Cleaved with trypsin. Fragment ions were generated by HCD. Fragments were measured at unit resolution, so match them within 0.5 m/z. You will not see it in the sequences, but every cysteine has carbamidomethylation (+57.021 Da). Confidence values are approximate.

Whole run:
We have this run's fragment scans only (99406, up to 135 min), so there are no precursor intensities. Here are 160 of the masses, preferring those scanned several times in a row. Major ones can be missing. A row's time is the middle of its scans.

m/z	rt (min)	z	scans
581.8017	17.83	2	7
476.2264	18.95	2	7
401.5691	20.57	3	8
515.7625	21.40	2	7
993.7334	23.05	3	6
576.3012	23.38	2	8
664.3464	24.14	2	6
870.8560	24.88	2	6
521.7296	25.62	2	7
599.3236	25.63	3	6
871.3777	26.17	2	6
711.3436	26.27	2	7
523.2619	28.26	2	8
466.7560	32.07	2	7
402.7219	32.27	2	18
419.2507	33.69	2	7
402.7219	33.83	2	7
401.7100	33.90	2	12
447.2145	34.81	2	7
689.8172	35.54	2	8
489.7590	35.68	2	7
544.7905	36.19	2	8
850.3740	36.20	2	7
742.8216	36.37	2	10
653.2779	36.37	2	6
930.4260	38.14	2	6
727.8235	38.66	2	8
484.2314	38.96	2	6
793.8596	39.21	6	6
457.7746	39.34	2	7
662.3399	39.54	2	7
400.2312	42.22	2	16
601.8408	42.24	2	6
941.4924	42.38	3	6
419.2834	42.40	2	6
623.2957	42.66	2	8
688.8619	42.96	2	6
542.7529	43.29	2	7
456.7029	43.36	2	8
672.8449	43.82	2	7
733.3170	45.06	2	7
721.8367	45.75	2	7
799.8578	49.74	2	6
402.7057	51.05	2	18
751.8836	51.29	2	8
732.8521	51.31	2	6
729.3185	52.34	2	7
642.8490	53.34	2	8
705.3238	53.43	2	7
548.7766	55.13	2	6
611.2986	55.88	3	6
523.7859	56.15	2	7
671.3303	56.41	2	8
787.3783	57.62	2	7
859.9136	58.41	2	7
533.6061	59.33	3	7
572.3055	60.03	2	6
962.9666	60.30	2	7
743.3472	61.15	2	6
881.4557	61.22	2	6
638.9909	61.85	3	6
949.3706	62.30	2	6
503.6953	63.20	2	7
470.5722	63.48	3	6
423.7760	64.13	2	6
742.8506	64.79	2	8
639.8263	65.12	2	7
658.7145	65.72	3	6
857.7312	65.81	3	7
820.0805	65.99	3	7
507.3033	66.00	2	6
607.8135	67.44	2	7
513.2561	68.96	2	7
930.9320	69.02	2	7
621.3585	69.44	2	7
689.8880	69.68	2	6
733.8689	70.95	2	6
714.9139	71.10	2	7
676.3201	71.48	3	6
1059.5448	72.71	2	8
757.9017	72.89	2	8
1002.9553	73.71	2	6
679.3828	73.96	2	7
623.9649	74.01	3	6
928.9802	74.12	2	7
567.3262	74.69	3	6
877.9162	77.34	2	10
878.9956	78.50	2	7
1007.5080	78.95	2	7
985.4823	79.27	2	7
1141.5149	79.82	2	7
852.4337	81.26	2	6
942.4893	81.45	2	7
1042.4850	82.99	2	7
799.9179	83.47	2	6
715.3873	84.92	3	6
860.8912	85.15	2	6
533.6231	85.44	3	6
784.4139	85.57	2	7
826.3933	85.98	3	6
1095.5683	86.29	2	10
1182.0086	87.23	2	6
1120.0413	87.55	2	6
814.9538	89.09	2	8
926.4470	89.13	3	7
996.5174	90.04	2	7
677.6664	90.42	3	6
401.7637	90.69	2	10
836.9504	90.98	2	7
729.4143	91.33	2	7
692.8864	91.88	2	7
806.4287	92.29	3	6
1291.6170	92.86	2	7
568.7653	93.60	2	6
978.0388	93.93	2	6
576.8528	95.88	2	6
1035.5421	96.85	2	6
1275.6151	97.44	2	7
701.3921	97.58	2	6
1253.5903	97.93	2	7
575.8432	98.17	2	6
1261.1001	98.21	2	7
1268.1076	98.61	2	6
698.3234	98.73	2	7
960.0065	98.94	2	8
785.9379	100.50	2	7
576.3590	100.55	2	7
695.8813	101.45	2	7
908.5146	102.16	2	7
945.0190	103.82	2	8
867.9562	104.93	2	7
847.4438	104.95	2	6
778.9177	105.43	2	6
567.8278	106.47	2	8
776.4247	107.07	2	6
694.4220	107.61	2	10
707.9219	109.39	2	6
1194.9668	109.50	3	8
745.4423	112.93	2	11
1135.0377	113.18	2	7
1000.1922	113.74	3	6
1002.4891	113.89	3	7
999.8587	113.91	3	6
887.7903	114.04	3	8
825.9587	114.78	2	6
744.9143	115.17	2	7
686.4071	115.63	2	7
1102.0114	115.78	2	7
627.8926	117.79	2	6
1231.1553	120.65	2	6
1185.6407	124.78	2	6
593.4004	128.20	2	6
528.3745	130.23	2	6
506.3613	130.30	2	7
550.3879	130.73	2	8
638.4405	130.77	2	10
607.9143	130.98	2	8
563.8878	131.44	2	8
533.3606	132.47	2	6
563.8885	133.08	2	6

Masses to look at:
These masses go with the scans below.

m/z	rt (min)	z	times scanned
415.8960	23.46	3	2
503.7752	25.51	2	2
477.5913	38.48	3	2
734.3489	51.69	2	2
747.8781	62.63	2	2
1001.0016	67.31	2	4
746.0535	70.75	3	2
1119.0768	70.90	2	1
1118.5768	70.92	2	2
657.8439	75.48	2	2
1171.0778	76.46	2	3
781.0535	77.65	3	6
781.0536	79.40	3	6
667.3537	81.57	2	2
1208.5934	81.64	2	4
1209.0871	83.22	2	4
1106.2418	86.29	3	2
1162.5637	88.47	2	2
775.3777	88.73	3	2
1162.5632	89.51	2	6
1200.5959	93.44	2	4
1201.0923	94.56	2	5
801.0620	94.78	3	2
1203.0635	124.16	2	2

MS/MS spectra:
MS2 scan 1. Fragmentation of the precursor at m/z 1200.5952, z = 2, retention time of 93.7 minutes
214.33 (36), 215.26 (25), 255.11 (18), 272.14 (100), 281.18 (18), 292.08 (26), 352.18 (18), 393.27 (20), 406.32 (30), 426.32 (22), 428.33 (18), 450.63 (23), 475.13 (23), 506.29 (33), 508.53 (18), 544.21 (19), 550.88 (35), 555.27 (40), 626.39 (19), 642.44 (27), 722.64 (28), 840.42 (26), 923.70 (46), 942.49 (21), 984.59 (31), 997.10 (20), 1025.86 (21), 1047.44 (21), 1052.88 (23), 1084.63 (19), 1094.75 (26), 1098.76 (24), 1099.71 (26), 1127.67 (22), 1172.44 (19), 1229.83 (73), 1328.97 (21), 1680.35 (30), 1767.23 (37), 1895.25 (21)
Assigned peaks:
y2 +PR: 272.14
y9: 984.59
y10 +N: 1098.76
y11 +M: 1229.83
y12 +V: 1328.97
y15^2 +SYT: 840.42
y16 +S: 1767.23
y17 +Q: 1895.25
b3 +YTQ: 393.27
b4 +L: 506.29
y2-17: 255.11
y5-17: 555.27
Sequences that fit: {"YTQLQSSYTVMNLSIVNGEPR": "probable, 90%"}

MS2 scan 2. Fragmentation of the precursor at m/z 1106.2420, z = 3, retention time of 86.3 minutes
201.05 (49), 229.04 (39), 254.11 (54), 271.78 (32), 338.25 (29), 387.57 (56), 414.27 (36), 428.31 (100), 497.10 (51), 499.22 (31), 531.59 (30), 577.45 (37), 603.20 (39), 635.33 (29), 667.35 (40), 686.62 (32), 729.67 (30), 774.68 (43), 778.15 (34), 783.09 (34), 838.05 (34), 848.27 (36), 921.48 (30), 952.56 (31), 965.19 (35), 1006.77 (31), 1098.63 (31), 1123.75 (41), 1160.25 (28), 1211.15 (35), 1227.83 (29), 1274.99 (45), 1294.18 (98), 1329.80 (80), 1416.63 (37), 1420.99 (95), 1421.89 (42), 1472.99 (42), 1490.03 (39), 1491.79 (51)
Assigned peaks: nothing assigned
Sequences that fit: unknown

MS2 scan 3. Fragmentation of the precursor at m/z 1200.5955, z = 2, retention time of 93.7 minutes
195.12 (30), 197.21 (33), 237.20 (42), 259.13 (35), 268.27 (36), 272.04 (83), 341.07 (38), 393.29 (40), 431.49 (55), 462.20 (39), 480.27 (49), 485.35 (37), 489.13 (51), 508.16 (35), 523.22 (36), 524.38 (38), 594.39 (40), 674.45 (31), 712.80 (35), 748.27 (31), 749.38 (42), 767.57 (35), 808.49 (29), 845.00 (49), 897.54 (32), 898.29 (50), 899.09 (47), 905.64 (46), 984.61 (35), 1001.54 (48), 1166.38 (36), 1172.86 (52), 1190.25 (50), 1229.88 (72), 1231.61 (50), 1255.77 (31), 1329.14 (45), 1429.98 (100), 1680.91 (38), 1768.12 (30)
Same precursor as scan 1 and at about the same time. The peaks in common include that scan's b3, y9, y11 and y12.
Assigned peaks:
y9: 984.61
y11 +MN: 1229.88
y12 +V: 1329.14
y13 +T: 1429.98
b3 +YTQ: 393.29
b7: 808.49
a2: 237.20
Sequences that fit: {"YTQLQSSYTVMNLSIVNGEPR": "probable, 90%"}

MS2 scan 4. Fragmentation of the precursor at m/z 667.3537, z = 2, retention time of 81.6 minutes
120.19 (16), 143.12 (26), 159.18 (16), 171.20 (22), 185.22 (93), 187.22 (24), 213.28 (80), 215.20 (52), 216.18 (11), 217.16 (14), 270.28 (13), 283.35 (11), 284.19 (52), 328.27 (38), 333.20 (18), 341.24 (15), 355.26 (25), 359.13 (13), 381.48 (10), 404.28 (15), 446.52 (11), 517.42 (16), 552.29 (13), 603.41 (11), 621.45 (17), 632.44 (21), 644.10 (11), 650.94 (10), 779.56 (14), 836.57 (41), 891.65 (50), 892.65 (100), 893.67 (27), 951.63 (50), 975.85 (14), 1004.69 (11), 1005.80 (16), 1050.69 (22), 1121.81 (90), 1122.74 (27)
Assigned peaks:
y3 +DAK: 333.20
y4 +A: 404.28
y5 +I: 517.42
y6 +D: 632.44
y7 +F: 779.56
y8 +G: 836.57
y9 +D: 951.63
y10 +V: 1050.69
y11 +A: 1121.81
b2 +LV: 213.28
b3 +A: 284.19
y7-18^2: 381.48
a2: 185.22
a4: 355.26
Imm-F: 120.19
y11+i: 1122.74
Sequences that fit: {"LVAVDGFDIADAK": "confident, 99%"}

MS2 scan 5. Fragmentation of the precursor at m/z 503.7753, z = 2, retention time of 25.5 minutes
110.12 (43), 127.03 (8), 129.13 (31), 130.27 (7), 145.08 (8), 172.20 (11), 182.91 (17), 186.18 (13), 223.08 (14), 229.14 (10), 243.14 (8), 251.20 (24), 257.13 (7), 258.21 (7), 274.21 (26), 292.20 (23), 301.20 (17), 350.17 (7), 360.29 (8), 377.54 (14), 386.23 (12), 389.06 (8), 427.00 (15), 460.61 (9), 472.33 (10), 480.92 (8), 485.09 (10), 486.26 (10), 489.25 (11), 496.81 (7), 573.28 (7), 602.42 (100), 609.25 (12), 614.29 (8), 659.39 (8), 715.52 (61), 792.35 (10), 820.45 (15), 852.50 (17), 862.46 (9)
Assigned peaks:
y3 +NAR: 360.29
y4 +E: 489.25
y5 +I: 602.42
y6 +L: 715.52
y7 +H: 852.50
y7^2: 427.00
b3 +GPH: 292.20
y2-17: 229.14
b3-18: 274.21
a2: 127.03
Imm-H: 110.12
Sequences that fit: {"GPHLIENAR": "confident, 98%"}

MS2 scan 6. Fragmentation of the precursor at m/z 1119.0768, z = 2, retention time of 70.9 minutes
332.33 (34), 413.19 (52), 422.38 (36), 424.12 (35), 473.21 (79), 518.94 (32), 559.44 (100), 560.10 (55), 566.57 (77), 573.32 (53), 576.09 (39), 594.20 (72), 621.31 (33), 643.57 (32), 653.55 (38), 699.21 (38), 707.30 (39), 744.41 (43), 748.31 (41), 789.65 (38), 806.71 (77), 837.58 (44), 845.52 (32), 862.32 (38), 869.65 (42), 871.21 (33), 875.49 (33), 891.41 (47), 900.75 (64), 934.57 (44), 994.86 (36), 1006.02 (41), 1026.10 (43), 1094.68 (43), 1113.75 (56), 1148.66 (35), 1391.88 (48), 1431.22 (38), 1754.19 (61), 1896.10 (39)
Assigned peaks:
y5: 559.44
y8 +SAQ: 845.52
b5: 594.20
b6 +L: 707.30
b7 +V: 806.71
b8 +Q: 934.57
b10 +TL: 1148.66
b13 +GGE: 1391.88
b3-18: 332.33
Sequences that fit: {"LVHDELVQTLGGESAQPSLDK selected as M+1": "likely, 80%"}

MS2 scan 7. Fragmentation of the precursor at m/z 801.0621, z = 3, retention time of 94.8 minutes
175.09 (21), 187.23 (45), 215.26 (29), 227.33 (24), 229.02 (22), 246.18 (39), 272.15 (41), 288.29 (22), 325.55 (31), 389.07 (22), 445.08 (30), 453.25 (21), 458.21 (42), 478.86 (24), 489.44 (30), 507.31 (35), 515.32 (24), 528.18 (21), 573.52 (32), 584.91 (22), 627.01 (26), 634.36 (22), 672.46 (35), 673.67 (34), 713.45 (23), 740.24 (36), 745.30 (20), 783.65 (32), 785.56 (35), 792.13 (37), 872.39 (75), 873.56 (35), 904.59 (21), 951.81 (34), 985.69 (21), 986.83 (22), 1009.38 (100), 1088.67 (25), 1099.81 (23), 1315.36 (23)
Assigned peaks:
y1 +R: 175.09
y2 +P: 272.15
y4 +GE: 458.21
y5 +N(deam): 573.52
y6 +V: 672.46
y7 +I: 785.56
y8 +S: 872.39
y9 +L: 985.69
y10 +N: 1099.81
b5: 634.36
y8+i: 873.56
Sequences that fit: {"YTQLQSSYTVMNLSIVN(deam)GEPR": "confident, 99%"}

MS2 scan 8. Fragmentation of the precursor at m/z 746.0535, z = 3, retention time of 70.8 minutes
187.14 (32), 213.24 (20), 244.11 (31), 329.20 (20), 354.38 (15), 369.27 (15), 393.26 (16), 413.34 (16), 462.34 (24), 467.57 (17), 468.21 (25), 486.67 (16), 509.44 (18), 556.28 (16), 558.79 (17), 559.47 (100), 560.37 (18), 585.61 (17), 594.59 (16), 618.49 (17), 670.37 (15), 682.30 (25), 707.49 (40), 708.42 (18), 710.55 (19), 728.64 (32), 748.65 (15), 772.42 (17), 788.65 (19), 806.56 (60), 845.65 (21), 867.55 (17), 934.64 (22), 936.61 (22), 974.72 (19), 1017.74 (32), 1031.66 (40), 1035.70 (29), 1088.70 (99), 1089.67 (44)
Assigned peaks:
y4: 462.34
y5 +P: 559.47
y8 +SAQ: 845.65
y9 +E: 974.72
y10 +G: 1031.66
y11 +G: 1088.70
b2 +LV: 213.24
b6: 707.49
b6^2: 354.38
b7 +V: 806.56
b8 +Q: 934.64
b8^2: 468.21
b9 +T: 1035.70
b7-18: 788.65
b9-18: 1017.74
b11-18^2 or b5: 594.59
y5+i: 560.37
b6+i: 708.42
y11+i: 1089.67
Sequences that fit: {"LVHDELVQTLGGESAQPSLDK": "confident, 99%"}

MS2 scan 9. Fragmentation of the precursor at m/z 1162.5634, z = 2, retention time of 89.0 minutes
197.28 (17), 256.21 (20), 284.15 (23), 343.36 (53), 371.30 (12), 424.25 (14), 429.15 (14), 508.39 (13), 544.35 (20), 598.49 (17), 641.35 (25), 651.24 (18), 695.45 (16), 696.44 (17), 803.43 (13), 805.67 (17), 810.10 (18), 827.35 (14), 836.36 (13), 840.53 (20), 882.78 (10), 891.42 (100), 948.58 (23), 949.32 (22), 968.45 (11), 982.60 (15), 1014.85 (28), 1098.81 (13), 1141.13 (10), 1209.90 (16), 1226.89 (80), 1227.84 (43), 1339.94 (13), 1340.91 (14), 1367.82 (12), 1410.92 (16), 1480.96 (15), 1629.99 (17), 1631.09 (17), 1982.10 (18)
Assigned peaks:
y3 +PVK: 343.36
y6 +PGT: 598.49
y7 +P: 695.45
y9 +RY: 1014.85
y11 +PD: 1226.89
y12 +L: 1339.94
y13 +A: 1410.92
y16^2 +PWS: 891.42
y17^2 +D: 948.58
b4: 429.15
b5 +D: 544.35
b6 +P: 641.35
b7 +W: 827.35
b14: 1629.99
b18: 1982.10
y8-18: 840.53
y14-17: 1480.96
b9-17: 968.45
y11+i: 1227.84
y12+i: 1340.91
b14+i: 1631.09
Sequences that fit: {"(pyro)-QTTDDPWSALPDRYPPGTPVK": "confident, 99%"}

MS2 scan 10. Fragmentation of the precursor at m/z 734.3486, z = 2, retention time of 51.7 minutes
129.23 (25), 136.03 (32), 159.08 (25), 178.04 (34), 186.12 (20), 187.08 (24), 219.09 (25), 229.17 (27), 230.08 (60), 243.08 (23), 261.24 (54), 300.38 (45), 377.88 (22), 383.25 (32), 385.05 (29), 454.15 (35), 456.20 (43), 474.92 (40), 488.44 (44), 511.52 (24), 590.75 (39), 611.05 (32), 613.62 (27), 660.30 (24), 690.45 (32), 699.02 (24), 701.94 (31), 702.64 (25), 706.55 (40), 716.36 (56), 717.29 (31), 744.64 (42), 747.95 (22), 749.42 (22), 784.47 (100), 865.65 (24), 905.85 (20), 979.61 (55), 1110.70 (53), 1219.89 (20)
Assigned peaks:
y7: 702.64
y8 +Y: 865.65
y9 +N: 979.61
y10 +M: 1110.70
b3 +DGG: 230.08
y1-18: 129.23
b7-17: 749.42
Imm-Y: 136.03
Sequences that fit: {"DGGQMNYAQVSVAK": "probable, 90%"}

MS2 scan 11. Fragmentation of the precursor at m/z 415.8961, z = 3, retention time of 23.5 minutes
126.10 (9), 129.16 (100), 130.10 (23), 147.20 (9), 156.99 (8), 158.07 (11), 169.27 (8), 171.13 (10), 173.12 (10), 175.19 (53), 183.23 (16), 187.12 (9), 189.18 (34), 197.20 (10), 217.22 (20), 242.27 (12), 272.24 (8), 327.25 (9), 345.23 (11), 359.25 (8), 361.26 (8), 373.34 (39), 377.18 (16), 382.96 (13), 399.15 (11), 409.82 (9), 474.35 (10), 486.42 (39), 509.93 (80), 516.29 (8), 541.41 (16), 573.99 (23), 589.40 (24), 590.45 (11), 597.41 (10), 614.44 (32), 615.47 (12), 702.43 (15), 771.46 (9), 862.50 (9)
Assigned peaks:
y1 +R: 175.19
y6^2: 409.82
y7^2 +E: 474.35
y8^2 +A: 509.93
y9^2 +K: 573.99
y9^3: 382.96
y1-18: 156.99
y1-17: 158.07
y4-17 or b5-18: 541.41
Sequences that fit: {"VKAEMENLRR": "probable, 85%"}

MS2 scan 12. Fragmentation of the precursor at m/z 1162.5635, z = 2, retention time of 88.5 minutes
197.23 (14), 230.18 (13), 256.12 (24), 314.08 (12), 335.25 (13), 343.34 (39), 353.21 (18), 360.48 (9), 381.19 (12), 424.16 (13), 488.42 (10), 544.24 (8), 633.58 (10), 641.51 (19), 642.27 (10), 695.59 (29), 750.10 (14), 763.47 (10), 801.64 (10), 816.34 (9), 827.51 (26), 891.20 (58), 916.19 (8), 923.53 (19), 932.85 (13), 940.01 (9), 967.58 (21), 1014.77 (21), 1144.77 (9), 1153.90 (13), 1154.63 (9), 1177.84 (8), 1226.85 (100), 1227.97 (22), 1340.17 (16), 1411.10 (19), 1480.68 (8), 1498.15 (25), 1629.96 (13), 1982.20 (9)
The same precursor as scan 9. The peaks in common include that scan's b18, y3, y7, y9, y11, y12, y13 and y16^2.
Assigned peaks:
y3 +PVK: 343.34
y7: 695.59
y9 +RY: 1014.77
y11 +PD: 1226.85
y12 +L: 1340.17
y13 +A: 1411.10
y14 +S: 1498.15
y16^2 +PW: 891.20
b3 +(pyro)-QTT: 314.08
b5 +DD: 544.24
b6 +P: 641.51
b7 +W: 827.51
b14: 1629.96
b18: 1982.20
b9-18: 967.58
b11-18: 1177.84
p-18^2: 1153.90
y11+i: 1227.97
Sequences that fit: {"(pyro)-QTTDDPWSALPDRYPPGTPVK": "confident, 99%"}

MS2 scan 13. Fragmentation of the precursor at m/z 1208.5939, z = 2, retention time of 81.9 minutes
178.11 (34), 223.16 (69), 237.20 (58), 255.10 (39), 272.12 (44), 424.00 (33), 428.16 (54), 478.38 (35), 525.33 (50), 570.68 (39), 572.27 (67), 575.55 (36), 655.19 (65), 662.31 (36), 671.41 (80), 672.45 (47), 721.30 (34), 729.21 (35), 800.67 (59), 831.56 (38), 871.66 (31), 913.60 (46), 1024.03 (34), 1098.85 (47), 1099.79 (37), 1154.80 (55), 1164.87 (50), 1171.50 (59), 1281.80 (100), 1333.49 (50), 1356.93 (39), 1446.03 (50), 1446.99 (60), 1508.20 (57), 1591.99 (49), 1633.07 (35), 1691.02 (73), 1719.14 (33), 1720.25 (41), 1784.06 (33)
Assigned peaks:
y2 +PR: 272.12
y5 +NGE: 572.27
y6 +V: 671.41
y8 +SI: 871.66
y10 +NL: 1098.85
y13 +TVM(ox): 1446.03
b6: 721.30
b10: 1171.50
a2: 237.20
y10+i: 1099.79
Sequences that fit: {"YTQLQSSYTVM(ox)NLSIVNGEPR": "confident, 99%"}

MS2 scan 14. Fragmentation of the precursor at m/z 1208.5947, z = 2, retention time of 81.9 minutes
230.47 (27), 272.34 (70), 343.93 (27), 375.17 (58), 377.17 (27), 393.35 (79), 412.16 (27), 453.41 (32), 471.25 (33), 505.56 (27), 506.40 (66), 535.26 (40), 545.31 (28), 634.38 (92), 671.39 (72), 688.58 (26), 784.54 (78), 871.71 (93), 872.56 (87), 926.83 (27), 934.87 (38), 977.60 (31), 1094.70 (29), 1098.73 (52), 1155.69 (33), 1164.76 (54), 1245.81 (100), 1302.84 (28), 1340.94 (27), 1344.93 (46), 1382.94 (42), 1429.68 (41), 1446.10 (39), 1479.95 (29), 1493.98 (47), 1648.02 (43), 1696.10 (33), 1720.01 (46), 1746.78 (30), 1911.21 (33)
The same precursor as scan 13 and at about the same time. The peaks in common include that scan's y2, y6, y8, y10 and y13.
Assigned peaks:
y2 +PR: 272.34
y6: 671.39
y7 +I: 784.54
y8 +S: 871.71
y10 +NL: 1098.73
y11 +M(ox): 1245.81
y12 +V: 1344.93
y13 +T: 1446.10
y15 +SY: 1696.10
y17 +QS: 1911.21
b3 +YTQ: 393.35
b4 +L: 506.40
b5 +Q: 634.38
Sequences that fit: {"YTQLQSSYTVM(ox)NLSIVNGEPR": "confident, 99%"}

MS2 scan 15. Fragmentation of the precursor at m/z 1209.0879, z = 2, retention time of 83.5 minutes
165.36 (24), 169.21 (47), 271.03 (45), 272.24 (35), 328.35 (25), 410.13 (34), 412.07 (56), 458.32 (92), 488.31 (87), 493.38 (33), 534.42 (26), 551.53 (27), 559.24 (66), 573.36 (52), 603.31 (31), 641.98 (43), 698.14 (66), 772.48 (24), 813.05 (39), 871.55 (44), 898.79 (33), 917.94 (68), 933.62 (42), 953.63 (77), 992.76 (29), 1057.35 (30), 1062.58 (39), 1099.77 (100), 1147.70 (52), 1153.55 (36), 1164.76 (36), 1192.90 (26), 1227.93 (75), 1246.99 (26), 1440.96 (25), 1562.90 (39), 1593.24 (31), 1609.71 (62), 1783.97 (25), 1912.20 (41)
Compared with scan 7, this peptide measures about 16.00 Da heavier. Recurring here: that scan's y4, y5 and y10.
Assigned peaks:
y4: 458.32
y5 +N(deam): 573.36
y10: 1099.77
y11 +M(ox): 1246.99
y14 +YTV: 1609.71
y16 +SS: 1783.97
y17 +Q: 1912.20
b4-18: 488.31
b8-18: 953.63
b10-18: 1153.55
Sequences that fit: {"YTQLQSSYTVM(ox)NLSIVN(deam)GEPR": "likely, 75%", "YTQLQSSYTVM(ox)N(deam)LSIVNGEPR": "unlikely, 5%"}
Positional isomers that this scan does not fully resolve.

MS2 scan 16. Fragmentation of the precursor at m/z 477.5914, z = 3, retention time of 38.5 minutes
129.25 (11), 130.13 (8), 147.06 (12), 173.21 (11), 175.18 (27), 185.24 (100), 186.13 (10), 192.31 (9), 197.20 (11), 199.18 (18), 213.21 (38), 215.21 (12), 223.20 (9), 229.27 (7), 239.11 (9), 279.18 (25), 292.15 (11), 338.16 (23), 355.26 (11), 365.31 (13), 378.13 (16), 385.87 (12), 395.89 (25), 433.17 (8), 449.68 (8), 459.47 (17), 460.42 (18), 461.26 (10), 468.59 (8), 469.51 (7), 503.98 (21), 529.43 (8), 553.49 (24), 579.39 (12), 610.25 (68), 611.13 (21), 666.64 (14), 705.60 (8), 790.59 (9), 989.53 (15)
Assigned peaks:
y1 +R: 175.18
y5^2: 338.16
y6^2 +D: 395.89
y8^2 +TD: 503.98
y9^2 +V: 553.49
y10^2 +L: 610.25
y11^2 +L: 666.64
b2 +VL: 213.21
y4-17: 529.43
a2: 185.24
Sequences that fit: {"VLLVTDDENTRR": "confident, 99%"}

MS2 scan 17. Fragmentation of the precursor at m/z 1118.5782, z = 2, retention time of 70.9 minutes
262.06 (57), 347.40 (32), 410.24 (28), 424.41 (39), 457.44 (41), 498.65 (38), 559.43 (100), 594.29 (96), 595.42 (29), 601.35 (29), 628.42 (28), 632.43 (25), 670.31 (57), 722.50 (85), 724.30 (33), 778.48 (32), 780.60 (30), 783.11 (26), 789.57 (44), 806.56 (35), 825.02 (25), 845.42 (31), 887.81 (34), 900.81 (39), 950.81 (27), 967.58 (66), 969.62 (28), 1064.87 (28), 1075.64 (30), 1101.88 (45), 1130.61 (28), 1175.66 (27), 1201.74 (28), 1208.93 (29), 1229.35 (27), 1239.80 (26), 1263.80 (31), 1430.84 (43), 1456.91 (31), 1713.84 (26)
Same neutral mass as scan 8, in a different charge state and at about the same time. Shared peaks include scan 8's b7, y5 and y8.
Assigned peaks:
y2 +DK: 262.06
y5 +PSL: 559.43
y8 +SAQ: 845.42
y12: 1201.74
y12^2: 601.35
y14 +QT: 1430.84
b5: 594.29
b7 +LV: 806.56
b10-18: 1130.61
a7: 778.48
b5+i: 595.42
Sequences that fit: {"LVHDELVQTLGGESAQPSLDK": "probable, 90%"}

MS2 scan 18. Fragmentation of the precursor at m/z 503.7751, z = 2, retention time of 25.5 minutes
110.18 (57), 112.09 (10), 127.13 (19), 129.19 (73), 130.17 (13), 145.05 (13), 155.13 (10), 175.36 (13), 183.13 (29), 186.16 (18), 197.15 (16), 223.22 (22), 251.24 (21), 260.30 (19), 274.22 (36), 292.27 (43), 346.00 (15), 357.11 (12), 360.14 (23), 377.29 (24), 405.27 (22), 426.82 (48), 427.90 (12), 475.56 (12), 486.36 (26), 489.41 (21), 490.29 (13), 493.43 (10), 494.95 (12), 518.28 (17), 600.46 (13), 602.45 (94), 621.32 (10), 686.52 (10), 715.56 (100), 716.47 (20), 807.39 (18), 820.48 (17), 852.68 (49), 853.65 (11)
The same precursor as scan 5 and at about the same time. The peaks in common include scan 5's b3, y3, y4, y5, y6, y7 and y7^2.
Assigned peaks:
y1 +R: 175.36
y3 +NA: 360.14
y4 +E: 489.41
y5 +I: 602.45
y6 +L: 715.56
y7 +H: 852.68
y7^2: 426.82
y8^2 +P: 475.56
b2 +GP: 155.13
b3 +H: 292.27
b4 +L: 405.27
b5 +I: 518.28
b3-18: 274.22
a2: 127.13
p-18^2: 494.95
Imm-H: 110.18
y6+i: 716.47
y7+i: 853.65
Sequences that fit: {"GPHLIENAR": "confident, 99%"}

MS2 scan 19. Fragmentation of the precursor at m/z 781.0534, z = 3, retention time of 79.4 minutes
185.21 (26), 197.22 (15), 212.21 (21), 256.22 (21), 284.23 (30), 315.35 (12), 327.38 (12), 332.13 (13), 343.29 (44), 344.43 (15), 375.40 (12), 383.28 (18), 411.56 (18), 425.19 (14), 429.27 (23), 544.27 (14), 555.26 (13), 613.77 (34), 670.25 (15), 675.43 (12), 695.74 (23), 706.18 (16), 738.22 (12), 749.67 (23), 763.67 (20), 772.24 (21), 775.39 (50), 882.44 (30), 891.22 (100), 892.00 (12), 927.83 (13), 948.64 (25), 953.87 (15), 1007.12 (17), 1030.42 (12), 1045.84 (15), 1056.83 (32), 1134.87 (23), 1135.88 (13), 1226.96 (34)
Compared with scan 12, the neutral mass is about 17.03 Da heavier. Recurring here: scan 12's y3, y7, y11 and y16^2.
Assigned peaks:
y3 +PVK: 343.29
y7: 695.74
y11: 1226.96
y11^2: 613.77
y13^2 +AL: 706.18
y14^2 +S: 749.67
y16^2 +PW: 891.22
y17^2 +D: 948.64
y19^2 +TD: 1056.83
y16-18^2: 882.44
b2-18: 212.21
p-18^3: 775.39
Sequences that fit: {"QTTDDPWSALPDRYPPGTPVK": "confident, 99%"}

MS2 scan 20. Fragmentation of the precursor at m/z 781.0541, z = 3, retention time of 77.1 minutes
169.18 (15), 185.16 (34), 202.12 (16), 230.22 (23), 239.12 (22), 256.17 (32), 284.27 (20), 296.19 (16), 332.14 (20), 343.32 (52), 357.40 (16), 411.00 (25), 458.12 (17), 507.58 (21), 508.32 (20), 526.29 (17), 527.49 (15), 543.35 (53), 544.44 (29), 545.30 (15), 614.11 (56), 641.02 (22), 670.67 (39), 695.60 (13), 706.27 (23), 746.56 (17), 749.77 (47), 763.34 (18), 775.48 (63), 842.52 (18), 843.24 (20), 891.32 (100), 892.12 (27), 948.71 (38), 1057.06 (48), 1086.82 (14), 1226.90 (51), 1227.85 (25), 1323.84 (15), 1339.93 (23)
Same precursor as scan 19, but 2 min earlier. Recurring here: that scan's y3, y7, y11, y11^2, y13^2, y14^2, y16^2 and y17^2.
Assigned peaks:
y3 +PVK: 343.32
y7: 695.60
y11: 1226.90
y11^2: 614.11
y12 +L: 1339.93
y12^2: 670.67
y13^2 +A: 706.27
y14^2 +S: 749.77
y15^2 +W: 842.52
y16^2 +P: 891.32
y17^2 +D: 948.71
b2 +QT: 230.22
b5-18: 543.35
a2: 202.12
p-18^3: 775.48
y11+i: 1227.85
Sequences that fit: {"QTTDDPWSALPDRYPPGTPVK": "confident, 99%"}

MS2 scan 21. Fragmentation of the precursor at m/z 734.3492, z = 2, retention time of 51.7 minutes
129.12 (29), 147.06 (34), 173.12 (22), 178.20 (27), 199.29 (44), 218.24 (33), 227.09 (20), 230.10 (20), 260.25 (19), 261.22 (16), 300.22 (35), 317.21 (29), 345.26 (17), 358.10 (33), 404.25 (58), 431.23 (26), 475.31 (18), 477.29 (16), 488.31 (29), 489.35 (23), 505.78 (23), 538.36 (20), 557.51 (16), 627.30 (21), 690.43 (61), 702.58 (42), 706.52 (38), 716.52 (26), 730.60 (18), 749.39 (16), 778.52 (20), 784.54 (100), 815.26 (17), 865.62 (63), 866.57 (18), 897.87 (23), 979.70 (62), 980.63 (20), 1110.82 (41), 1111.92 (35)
The same precursor as scan 10 and at about the same time. The peaks in common include scan 10's b3, y7, y8, y9 and y10.
Assigned peaks:
y1 +K: 147.06
y2 +A: 218.24
y3 +V: 317.21
y4 +S: 404.25
y7 +AQV: 702.58
y8 +Y: 865.62
y9 +N: 979.70
y10 +M: 1110.82
b2 +DG: 173.12
b3 +G: 230.10
b4 +Q: 358.10
y1-18: 129.12
b7-17: 749.39
y8+i: 866.57
y9+i: 980.63
y10+i: 1111.92
Sequences that fit: {"DGGQMNYAQVSVAK": "confident, 99%"}

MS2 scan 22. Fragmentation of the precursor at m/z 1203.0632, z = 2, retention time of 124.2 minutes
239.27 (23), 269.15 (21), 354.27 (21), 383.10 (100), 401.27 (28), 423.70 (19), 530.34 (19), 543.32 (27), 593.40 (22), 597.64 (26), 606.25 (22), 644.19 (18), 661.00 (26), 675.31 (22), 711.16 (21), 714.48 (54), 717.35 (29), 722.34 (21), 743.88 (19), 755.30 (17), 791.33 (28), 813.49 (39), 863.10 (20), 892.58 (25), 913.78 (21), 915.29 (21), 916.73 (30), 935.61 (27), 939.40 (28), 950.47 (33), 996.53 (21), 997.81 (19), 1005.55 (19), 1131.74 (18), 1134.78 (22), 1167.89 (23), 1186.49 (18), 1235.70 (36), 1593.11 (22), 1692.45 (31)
Assigned peaks: nothing assigned
Sequences that fit: no confident match

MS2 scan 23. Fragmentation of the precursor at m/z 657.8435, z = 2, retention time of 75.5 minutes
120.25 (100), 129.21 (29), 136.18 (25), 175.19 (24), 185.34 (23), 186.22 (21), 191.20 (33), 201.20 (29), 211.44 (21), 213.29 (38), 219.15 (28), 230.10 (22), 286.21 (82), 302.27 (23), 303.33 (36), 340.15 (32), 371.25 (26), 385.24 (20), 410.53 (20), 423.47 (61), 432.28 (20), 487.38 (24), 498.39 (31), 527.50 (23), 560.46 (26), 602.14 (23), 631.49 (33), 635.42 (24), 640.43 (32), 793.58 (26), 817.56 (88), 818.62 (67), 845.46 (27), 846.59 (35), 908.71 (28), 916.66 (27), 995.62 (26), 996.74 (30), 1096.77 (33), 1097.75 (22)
Assigned peaks:
y1 +R: 175.19
y2 +Q: 303.33
y5 +AAD: 560.46
y6 +A: 631.49
y7 +W: 817.56
y8 +V: 916.66
b3 +IGD: 286.21
b5 +LV: 498.39
Sequences that fit: {"IGDLVWAAADQR": "confident, 99%"}

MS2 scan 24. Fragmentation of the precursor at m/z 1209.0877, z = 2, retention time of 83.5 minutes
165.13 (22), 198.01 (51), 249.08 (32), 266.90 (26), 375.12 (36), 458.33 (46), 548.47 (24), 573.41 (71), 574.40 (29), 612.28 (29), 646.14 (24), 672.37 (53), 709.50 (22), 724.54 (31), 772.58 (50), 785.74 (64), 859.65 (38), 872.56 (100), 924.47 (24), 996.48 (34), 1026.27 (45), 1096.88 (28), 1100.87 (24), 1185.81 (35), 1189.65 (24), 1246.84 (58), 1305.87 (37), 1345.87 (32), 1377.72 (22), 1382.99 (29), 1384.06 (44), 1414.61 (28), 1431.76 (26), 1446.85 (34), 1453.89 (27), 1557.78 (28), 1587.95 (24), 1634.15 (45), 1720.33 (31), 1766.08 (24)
Compared with scan 7, the neutral mass is about 16.00 Da heavier. Shared peaks include that scan's y4, y5, y6, y7 and y8.
Assigned peaks:
y4: 458.33
y5 +N(deam): 573.41
y6 +V: 672.37
y7 +I: 785.74
y8 +S: 872.56
y11 +M(ox)NL: 1246.84
y12 +V: 1345.87
y13 +T: 1446.85
y16-18: 1766.08
b12-18: 1414.61
y5+i: 574.40
Sequences that fit: {"YTQLQSSYTVM(ox)NLSIVN(deam)GEPR": "probable, 90%"}

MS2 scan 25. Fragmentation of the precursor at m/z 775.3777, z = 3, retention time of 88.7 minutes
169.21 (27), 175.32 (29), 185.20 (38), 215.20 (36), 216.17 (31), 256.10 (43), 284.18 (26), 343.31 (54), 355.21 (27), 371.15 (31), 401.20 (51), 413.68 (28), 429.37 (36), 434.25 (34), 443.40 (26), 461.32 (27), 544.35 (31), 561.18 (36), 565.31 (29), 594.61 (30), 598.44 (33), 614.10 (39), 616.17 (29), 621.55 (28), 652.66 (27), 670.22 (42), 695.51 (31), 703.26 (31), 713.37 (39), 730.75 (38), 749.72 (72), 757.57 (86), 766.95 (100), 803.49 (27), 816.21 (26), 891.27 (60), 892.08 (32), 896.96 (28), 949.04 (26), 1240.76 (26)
The same neutral mass as scan 9, at another charge and at about the same time. Shared peaks include that scan's b4, b5, y3, y6, y7 and y16^2.
Assigned peaks:
y3 +PVK: 343.31
y6 +PGT: 598.44
y7 +P: 695.51
y10^2 +DRY: 565.31
y11^2 +P: 614.10
y12^2 +L: 670.22
y14^2 +SA: 749.72
y16^2 +PW: 891.27
y16^3: 594.61
b4: 429.37
b5 +D: 544.35
a2: 185.20
Sequences that fit: {"(pyro)-QTTDDPWSALPDRYPPGTPVK": "probable, 90%"}

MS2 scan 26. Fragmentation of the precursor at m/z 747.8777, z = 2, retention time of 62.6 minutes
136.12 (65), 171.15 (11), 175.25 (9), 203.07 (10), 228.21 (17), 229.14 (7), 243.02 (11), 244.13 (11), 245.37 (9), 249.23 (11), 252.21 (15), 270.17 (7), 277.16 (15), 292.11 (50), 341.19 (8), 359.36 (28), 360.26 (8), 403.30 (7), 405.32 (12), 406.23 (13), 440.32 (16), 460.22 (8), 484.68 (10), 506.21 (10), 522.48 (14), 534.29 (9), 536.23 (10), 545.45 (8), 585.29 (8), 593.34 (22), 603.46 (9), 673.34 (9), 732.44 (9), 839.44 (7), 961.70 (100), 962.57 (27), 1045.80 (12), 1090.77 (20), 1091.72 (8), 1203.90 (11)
Assigned peaks:
y3 +PDK: 359.36
y4 +Y: 522.48
y5 +A: 593.34
y9: 961.70
y10 +E: 1090.77
y11 +L: 1203.90
b3 +GAY: 292.11
b4 +L: 405.32
b5 +E: 534.29
y3-18: 341.19
a6: 603.46
Imm-Y: 136.12
y3+i: 360.26
y9+i: 962.57
y10+i: 1091.72
Sequences that fit: {"GAYLEPATVAYPDK": "probable, 90%"}

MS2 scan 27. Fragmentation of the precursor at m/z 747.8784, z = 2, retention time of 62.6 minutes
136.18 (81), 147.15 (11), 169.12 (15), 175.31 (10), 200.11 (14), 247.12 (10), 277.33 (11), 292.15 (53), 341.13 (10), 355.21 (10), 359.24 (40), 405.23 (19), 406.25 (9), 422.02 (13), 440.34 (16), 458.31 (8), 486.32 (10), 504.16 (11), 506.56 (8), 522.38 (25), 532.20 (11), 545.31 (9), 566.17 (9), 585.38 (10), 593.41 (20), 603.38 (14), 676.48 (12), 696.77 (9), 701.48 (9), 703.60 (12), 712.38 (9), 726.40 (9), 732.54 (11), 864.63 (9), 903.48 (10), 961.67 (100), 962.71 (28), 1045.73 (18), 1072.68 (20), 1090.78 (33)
The same precursor as scan 26 and at about the same time. Shared peaks include that scan's b3, b4, y3, y4, y5, y9 and y10.
Assigned peaks:
y1 +K: 147.15
y3 +PD: 359.24
y4 +Y: 522.38
y5 +A: 593.41
y8 +ATV: 864.63
y9 +P: 961.67
y10 +E: 1090.78
b3 +GAY: 292.15
b4 +L: 405.23
y10-18: 1072.68
a6: 603.38
Imm-Y: 136.18
y9+i: 962.71
Sequences that fit: {"GAYLEPATVAYPDK": "confident, 99%"}

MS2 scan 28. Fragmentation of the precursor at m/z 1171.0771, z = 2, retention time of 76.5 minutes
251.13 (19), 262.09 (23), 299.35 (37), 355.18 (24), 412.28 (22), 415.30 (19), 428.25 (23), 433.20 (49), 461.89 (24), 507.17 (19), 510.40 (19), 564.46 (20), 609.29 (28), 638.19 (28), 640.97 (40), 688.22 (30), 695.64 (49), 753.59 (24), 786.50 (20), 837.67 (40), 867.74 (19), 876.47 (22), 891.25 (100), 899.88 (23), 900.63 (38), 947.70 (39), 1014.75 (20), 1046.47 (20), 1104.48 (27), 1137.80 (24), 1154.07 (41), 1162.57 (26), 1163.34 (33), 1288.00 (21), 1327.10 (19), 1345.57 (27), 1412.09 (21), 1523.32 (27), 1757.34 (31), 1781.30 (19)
Relative to scan 12, this peptide measures about 17.03 Da heavier. Shared peaks include that scan's y7, y9 and y16^2.
Assigned peaks:
y7: 695.64
y9 +RY: 1014.75
y16^2: 891.25
b4-18: 428.25
Sequences that fit: {"QTTDDPWSALPDRYPPGTPVK": "possible, 60%"}

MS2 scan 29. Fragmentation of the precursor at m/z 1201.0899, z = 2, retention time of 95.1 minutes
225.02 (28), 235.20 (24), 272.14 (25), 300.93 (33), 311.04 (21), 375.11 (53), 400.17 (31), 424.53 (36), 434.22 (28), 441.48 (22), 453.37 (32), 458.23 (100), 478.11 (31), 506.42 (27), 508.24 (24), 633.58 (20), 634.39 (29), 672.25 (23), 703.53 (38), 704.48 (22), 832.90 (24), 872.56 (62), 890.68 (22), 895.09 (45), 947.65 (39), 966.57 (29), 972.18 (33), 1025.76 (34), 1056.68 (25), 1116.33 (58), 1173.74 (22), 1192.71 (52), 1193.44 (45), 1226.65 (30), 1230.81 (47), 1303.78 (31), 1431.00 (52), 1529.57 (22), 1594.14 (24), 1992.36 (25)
The same neutral mass as scan 7, in a different charge state and at about the same time. Recurring here: scan 7's b5, y2, y4, y6 and y8.
Assigned peaks:
y2 +PR: 272.14
y4 +GE: 458.23
y6 +VN(deam): 672.25
y8 +SI: 872.56
y11 +MNL: 1230.81
y13 +TV: 1431.00
y14 +Y: 1594.14
b4: 506.42
b5 +Q: 634.39
b13: 1529.57
y4-17: 441.48
b3-18: 375.11
b6-18: 703.53
Sequences that fit: {"YTQLQSSYTVMNLSIVN(deam)GEPR": "probable, 90%"}

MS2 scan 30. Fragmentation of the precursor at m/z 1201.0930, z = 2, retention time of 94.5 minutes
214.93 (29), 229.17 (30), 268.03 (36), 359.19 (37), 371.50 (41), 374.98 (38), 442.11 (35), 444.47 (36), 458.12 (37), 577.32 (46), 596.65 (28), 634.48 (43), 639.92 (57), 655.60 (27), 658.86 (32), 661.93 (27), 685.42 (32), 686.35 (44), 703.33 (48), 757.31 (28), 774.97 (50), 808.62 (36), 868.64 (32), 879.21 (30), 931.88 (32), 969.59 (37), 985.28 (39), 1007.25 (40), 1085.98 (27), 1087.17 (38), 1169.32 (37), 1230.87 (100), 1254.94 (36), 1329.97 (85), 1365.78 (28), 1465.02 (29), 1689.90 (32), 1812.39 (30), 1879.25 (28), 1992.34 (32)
Assigned peaks:
y4: 458.12
y11: 1230.87
y12 +V: 1329.97
b5: 634.48
b7 +SS: 808.62
y6-17: 655.60
y17-17: 1879.25
Sequences that fit: {"YTQLQSSYTVMNLSIVN(deam)GEPR": "possible, 40%"}

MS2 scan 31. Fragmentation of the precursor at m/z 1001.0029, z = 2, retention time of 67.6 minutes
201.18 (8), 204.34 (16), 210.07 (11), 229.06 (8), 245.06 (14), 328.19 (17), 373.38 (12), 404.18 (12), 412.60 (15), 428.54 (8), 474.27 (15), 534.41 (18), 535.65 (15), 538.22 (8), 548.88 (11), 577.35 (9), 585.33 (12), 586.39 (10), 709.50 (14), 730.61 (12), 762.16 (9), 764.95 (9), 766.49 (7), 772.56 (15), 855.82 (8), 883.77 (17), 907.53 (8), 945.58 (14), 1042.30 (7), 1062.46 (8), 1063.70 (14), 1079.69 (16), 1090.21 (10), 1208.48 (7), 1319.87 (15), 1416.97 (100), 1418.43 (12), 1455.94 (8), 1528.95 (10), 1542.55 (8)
Assigned peaks: nothing assigned
Sequences that fit: no confident match

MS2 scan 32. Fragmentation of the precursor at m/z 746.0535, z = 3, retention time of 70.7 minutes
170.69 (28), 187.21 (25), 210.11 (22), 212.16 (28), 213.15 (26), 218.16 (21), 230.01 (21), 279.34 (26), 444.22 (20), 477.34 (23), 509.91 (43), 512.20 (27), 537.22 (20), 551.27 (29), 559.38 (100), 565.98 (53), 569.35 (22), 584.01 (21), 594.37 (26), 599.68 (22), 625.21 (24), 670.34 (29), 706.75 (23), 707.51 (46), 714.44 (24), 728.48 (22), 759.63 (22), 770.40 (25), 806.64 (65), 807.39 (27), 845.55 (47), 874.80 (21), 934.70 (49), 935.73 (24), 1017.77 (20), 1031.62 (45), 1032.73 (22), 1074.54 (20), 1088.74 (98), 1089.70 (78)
The same precursor as scan 8 and at about the same time. Recurring here: scan 8's b6, b7, b8, y5, y8, y10 and y11.
Assigned peaks:
y5: 559.38
y8 +SAQ: 845.55
y10 +GE: 1031.62
y11 +G: 1088.74
b5: 594.37
b6 +L: 707.51
b7 +V: 806.64
b8 +Q: 934.70
b10-18^2: 565.98
b8+i: 935.73
y10+i: 1032.73
y11+i: 1089.70
Sequences that fit: {"LVHDELVQTLGGESAQPSLDK": "probable, 90%"}

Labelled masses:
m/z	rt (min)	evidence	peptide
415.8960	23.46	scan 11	VKAEMENLRR
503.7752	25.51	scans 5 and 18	GPHLIENAR
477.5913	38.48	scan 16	VLLVTDDENTRR
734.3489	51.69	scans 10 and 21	DGGQMNYAQVSVAK
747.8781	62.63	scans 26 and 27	GAYLEPATVAYPDK
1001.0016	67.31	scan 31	unknown
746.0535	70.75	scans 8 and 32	LVHDELVQTLGGESAQPSLDK
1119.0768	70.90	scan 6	LVHDELVQTLGGESAQPSLDK selected as M+1 (uncertain)
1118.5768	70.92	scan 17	LVHDELVQTLGGESAQPSLDK
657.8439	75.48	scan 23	IGDLVWAAADQR
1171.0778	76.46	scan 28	QTTDDPWSALPDRYPPGTPVK (uncertain)
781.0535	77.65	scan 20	QTTDDPWSALPDRYPPGTPVK
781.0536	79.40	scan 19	QTTDDPWSALPDRYPPGTPVK
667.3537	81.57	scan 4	LVAVDGFDIADAK
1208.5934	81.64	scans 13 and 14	YTQLQSSYTVM(ox)NLSIVNGEPR
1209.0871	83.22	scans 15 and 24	YTQLQSSYTVM(ox)NLSIVN(deam)GEPR
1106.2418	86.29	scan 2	unknown
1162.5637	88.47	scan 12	(pyro)-QTTDDPWSALPDRYPPGTPVK
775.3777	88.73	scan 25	(pyro)-QTTDDPWSALPDRYPPGTPVK
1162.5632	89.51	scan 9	(pyro)-QTTDDPWSALPDRYPPGTPVK
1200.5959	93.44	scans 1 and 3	YTQLQSSYTVMNLSIVNGEPR
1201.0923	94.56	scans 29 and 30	YTQLQSSYTVMNLSIVN(deam)GEPR
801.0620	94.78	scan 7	YTQLQSSYTVMNLSIVN(deam)GEPR
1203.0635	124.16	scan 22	unknown